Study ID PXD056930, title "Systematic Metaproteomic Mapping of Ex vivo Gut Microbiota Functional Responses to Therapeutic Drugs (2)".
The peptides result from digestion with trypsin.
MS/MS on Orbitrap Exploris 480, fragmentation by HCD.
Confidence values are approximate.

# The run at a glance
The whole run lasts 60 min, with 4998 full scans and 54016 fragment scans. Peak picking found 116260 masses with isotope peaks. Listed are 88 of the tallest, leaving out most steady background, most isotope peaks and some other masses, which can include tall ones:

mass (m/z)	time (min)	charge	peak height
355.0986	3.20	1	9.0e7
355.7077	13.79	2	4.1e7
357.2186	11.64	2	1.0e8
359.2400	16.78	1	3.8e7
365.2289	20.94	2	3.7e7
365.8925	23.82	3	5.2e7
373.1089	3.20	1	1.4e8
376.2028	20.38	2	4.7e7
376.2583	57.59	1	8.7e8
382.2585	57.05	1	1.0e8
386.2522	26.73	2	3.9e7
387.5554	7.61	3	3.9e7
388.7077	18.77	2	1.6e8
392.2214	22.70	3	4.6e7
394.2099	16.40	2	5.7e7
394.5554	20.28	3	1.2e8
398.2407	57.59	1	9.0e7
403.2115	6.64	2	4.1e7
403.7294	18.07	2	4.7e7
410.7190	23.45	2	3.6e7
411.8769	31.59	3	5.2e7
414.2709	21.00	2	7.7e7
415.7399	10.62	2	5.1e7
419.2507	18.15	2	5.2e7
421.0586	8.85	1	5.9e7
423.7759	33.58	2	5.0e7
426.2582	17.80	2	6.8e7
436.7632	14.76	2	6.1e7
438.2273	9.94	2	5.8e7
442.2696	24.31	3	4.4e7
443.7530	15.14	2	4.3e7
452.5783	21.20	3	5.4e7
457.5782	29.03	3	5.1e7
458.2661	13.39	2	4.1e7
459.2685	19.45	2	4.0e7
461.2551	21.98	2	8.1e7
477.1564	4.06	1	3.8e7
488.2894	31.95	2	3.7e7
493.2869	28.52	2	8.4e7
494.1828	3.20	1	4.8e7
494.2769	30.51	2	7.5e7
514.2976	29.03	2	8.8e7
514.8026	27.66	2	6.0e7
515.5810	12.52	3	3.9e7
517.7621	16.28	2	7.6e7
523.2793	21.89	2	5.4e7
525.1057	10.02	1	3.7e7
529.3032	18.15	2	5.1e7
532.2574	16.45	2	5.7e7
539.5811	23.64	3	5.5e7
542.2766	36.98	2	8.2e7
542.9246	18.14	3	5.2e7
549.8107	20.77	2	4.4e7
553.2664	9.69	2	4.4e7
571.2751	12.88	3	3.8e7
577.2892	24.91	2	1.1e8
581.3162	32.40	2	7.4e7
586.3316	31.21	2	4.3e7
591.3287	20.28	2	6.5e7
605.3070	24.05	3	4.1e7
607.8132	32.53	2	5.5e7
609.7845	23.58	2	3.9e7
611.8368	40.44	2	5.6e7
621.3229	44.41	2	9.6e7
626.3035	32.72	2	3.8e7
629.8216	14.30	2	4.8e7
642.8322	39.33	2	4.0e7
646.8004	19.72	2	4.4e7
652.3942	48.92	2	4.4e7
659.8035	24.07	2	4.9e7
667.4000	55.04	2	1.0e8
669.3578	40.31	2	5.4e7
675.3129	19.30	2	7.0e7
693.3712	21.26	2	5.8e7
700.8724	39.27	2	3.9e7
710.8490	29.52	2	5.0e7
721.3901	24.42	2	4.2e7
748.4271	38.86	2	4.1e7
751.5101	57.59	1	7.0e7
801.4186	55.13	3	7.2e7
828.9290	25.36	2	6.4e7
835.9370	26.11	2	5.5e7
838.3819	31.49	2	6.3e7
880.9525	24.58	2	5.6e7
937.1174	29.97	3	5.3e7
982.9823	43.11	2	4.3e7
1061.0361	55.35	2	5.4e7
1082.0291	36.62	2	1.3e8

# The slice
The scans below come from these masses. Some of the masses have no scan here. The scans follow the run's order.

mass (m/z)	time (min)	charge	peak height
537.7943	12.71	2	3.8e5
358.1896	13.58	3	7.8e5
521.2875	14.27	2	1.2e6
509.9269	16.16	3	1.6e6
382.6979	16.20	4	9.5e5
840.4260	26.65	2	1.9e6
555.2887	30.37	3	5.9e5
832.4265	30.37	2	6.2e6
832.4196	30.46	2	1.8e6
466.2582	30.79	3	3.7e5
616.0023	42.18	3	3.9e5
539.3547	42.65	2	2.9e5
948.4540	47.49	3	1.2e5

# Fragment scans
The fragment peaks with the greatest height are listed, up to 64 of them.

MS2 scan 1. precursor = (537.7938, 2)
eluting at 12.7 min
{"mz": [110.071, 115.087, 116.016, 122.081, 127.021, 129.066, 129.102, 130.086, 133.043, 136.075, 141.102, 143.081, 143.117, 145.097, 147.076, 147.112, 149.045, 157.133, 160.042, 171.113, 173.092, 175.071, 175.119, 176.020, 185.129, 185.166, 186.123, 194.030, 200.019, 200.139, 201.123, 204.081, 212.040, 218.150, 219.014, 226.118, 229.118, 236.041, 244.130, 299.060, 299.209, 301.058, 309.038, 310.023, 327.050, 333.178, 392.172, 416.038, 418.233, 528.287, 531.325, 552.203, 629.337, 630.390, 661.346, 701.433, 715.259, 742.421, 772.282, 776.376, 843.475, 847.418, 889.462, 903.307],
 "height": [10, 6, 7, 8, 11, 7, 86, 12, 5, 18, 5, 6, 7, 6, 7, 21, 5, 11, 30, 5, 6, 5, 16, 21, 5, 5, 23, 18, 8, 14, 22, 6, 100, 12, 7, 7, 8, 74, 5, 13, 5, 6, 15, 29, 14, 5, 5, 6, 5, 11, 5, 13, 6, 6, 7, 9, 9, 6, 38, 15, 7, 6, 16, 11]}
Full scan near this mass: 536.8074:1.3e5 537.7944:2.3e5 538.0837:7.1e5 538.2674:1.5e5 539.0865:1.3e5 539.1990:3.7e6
Interpreted peaks: y1-H2O 129.102, y1-NH3 130.086, y1 147.112, b2 186.123, y2-H2O 200.139, y2-NH3 201.123, y2 218.150, b3 299.209, y3 333.178, b6 629.337, y6 661.346, b7 742.421, y7 776.376, y8 889.462
Top hit: GKIDTNLDAK, 99%

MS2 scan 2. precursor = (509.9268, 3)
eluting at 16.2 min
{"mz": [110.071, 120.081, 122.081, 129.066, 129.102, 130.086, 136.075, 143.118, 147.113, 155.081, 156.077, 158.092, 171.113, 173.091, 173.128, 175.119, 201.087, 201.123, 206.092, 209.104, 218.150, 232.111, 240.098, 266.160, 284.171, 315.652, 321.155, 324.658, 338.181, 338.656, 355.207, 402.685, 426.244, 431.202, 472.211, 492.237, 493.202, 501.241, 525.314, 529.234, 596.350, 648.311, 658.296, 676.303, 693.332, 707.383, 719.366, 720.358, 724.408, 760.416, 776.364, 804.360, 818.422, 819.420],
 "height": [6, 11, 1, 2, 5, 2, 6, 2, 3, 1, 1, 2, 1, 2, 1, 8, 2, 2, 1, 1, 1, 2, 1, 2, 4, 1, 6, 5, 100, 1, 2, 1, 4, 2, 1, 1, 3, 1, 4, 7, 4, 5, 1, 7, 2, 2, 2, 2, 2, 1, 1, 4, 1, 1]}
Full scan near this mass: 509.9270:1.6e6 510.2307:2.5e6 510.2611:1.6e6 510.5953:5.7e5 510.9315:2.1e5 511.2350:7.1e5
Interpreted peaks: Imm-H 110.071, Imm-F 120.081, y1-H2O 129.102, y1-NH3 130.086, internal AV-CO 143.118, y1 147.113, internal AV 171.113, internal AH 209.104, y2-H2O 266.160, y2 284.171, y3-NH3 338.181, b6²⁺ 338.656, y3 355.207, b7²⁺ 402.685, y4 426.244, b4 472.211, a5 501.241, y5 525.314, b5 529.234, y6 596.350, a6 648.311, b6-H2O 658.296, b6 676.303, y7-NH3 707.383, y7 724.408, a7 776.364, b7 804.360
Top hit: ERGEGFQQAVAAHK, 99%

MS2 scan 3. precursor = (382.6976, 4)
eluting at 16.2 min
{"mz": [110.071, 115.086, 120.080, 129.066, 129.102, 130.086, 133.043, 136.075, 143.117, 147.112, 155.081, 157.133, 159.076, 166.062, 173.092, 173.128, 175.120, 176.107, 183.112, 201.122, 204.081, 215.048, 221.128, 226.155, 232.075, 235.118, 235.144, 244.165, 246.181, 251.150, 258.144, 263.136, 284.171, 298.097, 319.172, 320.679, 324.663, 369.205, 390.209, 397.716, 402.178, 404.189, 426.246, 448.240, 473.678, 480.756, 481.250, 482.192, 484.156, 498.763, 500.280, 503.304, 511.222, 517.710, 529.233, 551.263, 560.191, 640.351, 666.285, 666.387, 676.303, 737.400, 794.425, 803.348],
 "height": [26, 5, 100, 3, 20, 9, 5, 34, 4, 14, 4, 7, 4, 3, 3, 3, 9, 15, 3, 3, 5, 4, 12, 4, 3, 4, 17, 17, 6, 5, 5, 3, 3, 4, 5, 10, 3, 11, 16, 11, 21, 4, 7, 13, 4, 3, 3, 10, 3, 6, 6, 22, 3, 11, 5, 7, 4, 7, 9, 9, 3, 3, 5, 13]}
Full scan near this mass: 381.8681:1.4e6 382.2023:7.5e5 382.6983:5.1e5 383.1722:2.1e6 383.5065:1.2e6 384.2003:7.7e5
The same neutral mass as scan 2, at another charge and at about the same time. Shared peaks include that scan's b5, b6, y1, y2 and y4.
Interpreted peaks: Imm-H 110.071, Imm-F 120.080, y1-H2O 129.102, y1-NH3 130.086, y1 147.112, y2 284.171, internal FQQ 404.189, y4 426.246, b5-H2O 511.222, b5 529.233, b6 676.303
Top hit: ERGEGFQQAVAAHK, 90%
Likely co-fragmented peptide: FTTGPHLAGSR/3 at m/z 381.87, with y1 175.120, y3 319.172, y4 390.209, y6 640.351, y7 737.400, y8 794.425

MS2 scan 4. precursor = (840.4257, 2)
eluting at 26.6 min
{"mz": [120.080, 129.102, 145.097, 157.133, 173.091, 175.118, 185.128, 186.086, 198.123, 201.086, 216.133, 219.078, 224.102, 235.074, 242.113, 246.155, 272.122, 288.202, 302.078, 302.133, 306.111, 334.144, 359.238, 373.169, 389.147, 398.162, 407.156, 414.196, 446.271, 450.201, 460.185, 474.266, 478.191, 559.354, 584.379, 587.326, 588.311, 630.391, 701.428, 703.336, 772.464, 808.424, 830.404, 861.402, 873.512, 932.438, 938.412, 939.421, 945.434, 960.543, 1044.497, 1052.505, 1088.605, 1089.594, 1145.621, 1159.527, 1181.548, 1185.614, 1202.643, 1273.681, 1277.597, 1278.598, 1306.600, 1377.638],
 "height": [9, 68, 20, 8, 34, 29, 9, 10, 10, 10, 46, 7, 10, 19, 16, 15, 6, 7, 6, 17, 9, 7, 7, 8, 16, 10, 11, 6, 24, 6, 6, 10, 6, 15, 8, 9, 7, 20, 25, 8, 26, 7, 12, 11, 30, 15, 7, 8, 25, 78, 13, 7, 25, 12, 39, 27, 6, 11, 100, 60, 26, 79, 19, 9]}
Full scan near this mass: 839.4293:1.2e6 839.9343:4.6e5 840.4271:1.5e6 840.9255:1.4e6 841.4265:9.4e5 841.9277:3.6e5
Interpreted peaks: a2 145.097, internal AL-CO 157.133, b2 173.091, y1 175.118, internal AL 185.128, internal GQ 186.086, internal M(+15.99)A 219.078, internal SM(+15.99) 235.074, b3-H2O 242.113, y2 246.155, internal SM(+15.99)A 306.111, y3 359.238, b4-H2O 389.147, b4 407.156, b5-CH4SO 414.196, y4 446.271, a5 450.201, b5-H2O 460.185, b5 478.191, y5 559.354, y6 630.391, y7 701.428, y8 772.464, parent-CH4SO²⁺ 808.424, y9 873.512, y10 960.543, y11 1088.605, y12 1145.621, y13-NH3 1185.614, y13 1202.643, y14 1273.681
Top hit: ATSM(+15.99)AGGQSTAAALSLAR, 99%
Likely co-fragmented peptide: TAEAFDVDQDNINAR/2 at m/z 839.89, with b3 302.133, b4 373.169, y5 587.326, y7 830.404, y8 945.434, y9 1044.497, y10 1159.527, y11 1306.600, y12 1377.638

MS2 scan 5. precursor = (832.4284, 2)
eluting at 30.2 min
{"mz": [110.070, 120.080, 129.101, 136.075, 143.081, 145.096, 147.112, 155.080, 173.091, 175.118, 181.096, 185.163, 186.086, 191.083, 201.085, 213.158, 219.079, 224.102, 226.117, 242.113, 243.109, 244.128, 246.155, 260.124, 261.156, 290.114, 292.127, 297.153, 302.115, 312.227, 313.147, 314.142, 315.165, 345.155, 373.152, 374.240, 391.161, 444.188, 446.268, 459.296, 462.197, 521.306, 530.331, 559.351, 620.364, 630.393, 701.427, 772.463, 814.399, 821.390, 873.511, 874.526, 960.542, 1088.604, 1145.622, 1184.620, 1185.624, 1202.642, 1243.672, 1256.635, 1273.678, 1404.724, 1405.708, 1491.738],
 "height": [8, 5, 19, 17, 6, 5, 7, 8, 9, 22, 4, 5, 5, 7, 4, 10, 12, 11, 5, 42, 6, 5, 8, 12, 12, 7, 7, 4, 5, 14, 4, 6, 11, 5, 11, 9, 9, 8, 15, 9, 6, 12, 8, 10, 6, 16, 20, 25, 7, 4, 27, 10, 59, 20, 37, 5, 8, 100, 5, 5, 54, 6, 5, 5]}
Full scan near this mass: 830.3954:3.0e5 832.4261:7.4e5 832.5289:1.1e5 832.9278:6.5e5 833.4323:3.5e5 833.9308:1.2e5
Compared with scan 4, the neutral mass is about 15.99 Da lighter. Shared peaks include that scan's y7, y8, y9, y10, y11, y12, y13 and y14. Shifted by that mass: scan 4's b4 to 391.161, b5 to 462.197.
Interpreted peaks: internal AA 143.081, a2 145.096, b2-H2O 155.080, b2 173.091, y1 175.118, internal GQ 186.086, internal SM-CO 191.083, internal SM 219.079, internal TAA-H2O 226.117, b3-H2O 242.113, internal GGQ 243.109, internal TAA 244.128, y2 246.155, b3 260.124, internal SMA 290.114, internal AGGQ 314.142, internal TAAA 315.165, b4-H2O 373.152, b4 391.161, b5-H2O 444.188, y4 446.268, b5 462.197, y5 559.351, y6 630.393, y7 701.427, y8 772.463, y9 873.511, y10 960.542, y11 1088.604, y12 1145.622, y13-H2O 1184.620, y13-NH3 1185.624, y13 1202.642, y14 1273.678, y15 1404.724, y16 1491.738
Top hit: ATSMAGGQSTAAALSLAR, 99%

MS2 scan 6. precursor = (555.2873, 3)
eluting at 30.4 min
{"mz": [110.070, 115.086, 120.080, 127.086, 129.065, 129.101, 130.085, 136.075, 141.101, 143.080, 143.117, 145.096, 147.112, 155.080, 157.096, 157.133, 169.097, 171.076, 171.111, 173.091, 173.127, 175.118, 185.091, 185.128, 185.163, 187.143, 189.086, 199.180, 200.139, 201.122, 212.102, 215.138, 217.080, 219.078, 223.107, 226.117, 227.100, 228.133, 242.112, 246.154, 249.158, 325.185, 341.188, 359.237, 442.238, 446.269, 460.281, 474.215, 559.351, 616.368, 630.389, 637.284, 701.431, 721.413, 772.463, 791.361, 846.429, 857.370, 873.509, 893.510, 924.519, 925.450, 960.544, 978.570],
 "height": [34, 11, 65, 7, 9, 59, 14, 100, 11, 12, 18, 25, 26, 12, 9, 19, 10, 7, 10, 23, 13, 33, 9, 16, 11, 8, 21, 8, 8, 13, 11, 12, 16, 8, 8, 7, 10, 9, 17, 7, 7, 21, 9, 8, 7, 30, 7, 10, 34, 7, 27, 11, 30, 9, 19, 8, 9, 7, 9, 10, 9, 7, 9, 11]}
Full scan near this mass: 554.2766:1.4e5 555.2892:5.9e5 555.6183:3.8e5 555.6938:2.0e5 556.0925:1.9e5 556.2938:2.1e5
The same neutral mass as scan 5, in a different charge state and at about the same time. Recurring here: scan 5's y2, y4, y5, y6, y7, y8, y9 and y10.
Interpreted peaks: a2 145.096, b2-H2O 155.080, b2 173.091, y1 175.118, b3-H2O 242.112, y2 246.154, y3 359.237, y4 446.269, y5 559.351, y6 630.389, y7 701.431, y8 772.463, y9 873.509, y10 960.544
Top hit: ATSMAGGQSTAAALSLAR, 99%

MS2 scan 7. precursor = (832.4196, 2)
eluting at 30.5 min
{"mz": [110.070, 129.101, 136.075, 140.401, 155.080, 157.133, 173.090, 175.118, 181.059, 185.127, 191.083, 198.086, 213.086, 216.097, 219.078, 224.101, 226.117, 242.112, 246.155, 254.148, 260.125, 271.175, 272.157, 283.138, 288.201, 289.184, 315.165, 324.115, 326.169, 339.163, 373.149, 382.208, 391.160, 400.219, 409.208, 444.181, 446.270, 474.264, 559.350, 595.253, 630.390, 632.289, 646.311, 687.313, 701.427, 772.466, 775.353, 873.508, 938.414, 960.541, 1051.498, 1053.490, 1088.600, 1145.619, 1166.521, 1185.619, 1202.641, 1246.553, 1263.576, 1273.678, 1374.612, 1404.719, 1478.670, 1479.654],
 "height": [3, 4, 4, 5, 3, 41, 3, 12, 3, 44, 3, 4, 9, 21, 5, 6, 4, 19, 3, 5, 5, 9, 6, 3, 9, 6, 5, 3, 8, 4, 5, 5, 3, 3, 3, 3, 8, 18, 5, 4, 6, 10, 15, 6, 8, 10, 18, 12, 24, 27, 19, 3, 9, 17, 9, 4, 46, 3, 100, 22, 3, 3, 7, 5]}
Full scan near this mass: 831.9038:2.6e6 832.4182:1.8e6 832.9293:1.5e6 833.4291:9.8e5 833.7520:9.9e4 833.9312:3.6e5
Same neutral mass as scan 6, in a different charge state and at about the same time. Shared peaks include that scan's y2, y4, y5, y6, y7, y8, y9 and y10.
Interpreted peaks: b2-H2O 155.080, b2 173.090, y1 175.118, b3-H2O 242.112, y2 246.155, b3 260.125, internal TAAA 315.165, b4-H2O 373.149, b4 391.160, y4 446.270, y5 559.350, y6 630.390, y7 701.427, y8 772.466, y9 873.508, y10 960.541, y11 1088.600, y12 1145.619, y13-NH3 1185.619, y13 1202.641, y14 1273.678, y15 1404.719
Top hit: ATSMAGGQSTAAALSLAR, 90%
Likely co-fragmented peptide: ALSQPDLYEGDGELR/2 at m/z 831.91, with b2 185.127, b3 272.157, y2 288.201, b4 400.219, y4 474.264, y6 646.311, y7 775.353, y8 938.414, y9 1051.498, y10 1166.521, b12 1246.553, y11 1263.576, y13 1478.670

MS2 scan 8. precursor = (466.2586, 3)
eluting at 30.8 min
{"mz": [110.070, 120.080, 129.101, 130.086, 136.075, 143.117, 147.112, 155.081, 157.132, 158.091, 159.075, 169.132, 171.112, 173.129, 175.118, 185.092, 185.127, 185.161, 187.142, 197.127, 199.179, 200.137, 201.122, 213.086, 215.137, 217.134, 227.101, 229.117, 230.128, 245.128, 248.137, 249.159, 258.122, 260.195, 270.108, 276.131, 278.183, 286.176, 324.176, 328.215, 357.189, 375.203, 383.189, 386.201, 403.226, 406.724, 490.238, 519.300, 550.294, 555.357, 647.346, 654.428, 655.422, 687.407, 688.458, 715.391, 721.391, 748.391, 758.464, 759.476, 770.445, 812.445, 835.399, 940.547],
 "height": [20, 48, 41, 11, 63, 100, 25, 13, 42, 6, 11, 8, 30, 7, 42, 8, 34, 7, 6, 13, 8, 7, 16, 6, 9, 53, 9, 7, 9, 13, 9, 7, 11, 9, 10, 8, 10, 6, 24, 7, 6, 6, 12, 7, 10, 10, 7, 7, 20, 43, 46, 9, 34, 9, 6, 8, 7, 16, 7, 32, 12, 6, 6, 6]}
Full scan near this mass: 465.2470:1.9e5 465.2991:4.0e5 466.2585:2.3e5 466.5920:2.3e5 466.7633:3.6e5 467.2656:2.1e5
Interpreted peaks: y1-NH3 158.091, y1 175.118, y3-NH3²⁺ 200.137, a2 217.134, b2 245.128, y6²⁺ 328.215, y10²⁺ 519.300, y6 655.422, y7 770.445, y9 940.547
Top hit: MLDPGIDPAALKR, 99%

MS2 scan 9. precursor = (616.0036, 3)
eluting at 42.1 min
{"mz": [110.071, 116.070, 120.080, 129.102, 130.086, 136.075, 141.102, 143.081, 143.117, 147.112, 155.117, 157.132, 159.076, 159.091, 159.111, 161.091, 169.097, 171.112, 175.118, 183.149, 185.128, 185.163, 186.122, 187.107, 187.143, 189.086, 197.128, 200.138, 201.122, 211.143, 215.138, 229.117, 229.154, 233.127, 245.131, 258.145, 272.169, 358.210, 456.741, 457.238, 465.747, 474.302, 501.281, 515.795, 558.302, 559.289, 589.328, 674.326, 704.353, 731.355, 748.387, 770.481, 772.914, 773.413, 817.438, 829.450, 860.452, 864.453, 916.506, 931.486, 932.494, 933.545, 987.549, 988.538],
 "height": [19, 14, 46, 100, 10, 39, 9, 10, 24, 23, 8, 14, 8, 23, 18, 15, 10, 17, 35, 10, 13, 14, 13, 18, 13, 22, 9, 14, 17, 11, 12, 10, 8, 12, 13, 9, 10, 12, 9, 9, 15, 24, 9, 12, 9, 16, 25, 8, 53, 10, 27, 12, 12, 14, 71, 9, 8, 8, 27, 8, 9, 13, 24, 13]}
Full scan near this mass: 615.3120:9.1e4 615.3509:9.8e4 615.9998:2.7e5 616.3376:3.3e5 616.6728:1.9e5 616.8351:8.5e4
Interpreted peaks: a2 161.091, y1 175.118, b2 189.086, b9-H2O²⁺ 456.741, b9-NH3²⁺ 457.238, b9²⁺ 465.747, y4 474.302, y5 589.328, b6 674.326, y6 704.353, b7 731.355, y14²⁺ 772.914, y14²⁺ 13C 773.413, y7 817.438, y15²⁺ 829.450, y8 916.506, y9 987.549
Top hit: STLKDEGKAVLDDLVSR, 99%

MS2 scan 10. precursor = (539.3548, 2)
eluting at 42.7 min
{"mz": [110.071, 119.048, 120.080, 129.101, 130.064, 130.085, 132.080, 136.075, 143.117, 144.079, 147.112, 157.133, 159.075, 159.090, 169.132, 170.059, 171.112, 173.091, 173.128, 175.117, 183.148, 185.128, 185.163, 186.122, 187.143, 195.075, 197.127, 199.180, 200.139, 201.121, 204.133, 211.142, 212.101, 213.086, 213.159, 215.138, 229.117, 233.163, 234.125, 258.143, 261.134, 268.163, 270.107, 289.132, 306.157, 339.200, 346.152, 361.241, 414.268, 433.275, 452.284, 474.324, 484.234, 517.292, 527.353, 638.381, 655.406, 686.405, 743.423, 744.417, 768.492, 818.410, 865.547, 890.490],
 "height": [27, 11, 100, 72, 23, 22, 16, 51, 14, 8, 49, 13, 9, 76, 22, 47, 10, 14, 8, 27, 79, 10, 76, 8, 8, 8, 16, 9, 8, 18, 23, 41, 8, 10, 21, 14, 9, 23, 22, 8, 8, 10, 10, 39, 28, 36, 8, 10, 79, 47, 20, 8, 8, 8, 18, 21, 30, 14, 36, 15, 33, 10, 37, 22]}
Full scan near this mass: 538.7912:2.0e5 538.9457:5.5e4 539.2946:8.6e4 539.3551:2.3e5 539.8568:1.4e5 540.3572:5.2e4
Interpreted peaks: y1-H2O 129.101, y1-NH3 130.085, y1 147.112, a2 185.163, y2-H2O 186.122, y2 204.133, b2 213.159, internal PLG 268.163, internal PLQ 339.200, y4 414.268, y8²⁺ 433.275, internal LPLQ 452.284, y5 527.353, y6-NH3 638.381, y6 655.406, y7 768.492, y8 865.547
Top hit: VLPLQLPLGK, 99%
Likely co-fragmented peptide: WFGPDLTIK/2 at m/z 538.79, with y3 361.241, y4 474.324, y6 686.405, y7 743.423, y8 890.490

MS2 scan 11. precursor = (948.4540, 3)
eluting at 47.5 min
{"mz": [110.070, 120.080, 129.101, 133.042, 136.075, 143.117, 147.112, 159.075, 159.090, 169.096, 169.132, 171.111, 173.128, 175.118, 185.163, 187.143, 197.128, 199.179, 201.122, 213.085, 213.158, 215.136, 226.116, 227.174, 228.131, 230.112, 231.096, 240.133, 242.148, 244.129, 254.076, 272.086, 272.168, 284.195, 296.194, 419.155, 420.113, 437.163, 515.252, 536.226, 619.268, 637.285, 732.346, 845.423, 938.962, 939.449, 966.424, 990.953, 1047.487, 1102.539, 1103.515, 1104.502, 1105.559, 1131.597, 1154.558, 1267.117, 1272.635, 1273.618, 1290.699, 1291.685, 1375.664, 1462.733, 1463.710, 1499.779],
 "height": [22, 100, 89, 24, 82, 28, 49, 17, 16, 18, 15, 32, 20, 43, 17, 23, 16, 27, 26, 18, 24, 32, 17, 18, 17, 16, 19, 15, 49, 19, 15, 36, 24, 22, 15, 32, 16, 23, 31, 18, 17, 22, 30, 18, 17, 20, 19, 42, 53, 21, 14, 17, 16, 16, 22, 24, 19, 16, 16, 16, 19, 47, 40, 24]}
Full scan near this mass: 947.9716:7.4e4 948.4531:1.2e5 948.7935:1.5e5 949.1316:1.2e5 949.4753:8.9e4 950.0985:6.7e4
Interpreted peaks: Imm-F 120.080, y1-H2O 129.101, Imm-C(cam) 133.042, y1 147.112, b3-H2O 272.086, b4-H2O 419.155, internal SGC(+57.02)D 420.113, b4 437.163, b5 536.226, b6-H2O 619.268, b6 637.285, b7-H2O 732.346, b8-H2O 845.423, y18²⁺ 990.953, y19²⁺ 1047.487, y10 1131.597, y21²⁺ 1154.558, y12 1375.664, y13 1462.733
Top hit: DSSFVTIISGC(+57.02)DVSDEDAEKVTEIVK, 90%

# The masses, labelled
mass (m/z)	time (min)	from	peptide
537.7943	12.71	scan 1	GKIDTNLDAK
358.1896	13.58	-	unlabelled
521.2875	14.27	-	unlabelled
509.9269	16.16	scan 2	ERGEGFQQAVAAHK
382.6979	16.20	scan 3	ERGEGFQQAVAAHK
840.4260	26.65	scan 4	ATSM(+15.99)AGGQSTAAALSLAR
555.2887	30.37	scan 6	ATSMAGGQSTAAALSLAR
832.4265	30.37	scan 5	ATSMAGGQSTAAALSLAR
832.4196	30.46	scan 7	ATSMAGGQSTAAALSLAR
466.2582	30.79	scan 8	MLDPGIDPAALKR
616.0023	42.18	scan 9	STLKDEGKAVLDDLVSR
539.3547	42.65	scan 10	VLPLQLPLGK
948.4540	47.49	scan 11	DSSFVTIISGC(+57.02)DVSDEDAEKVTEIVK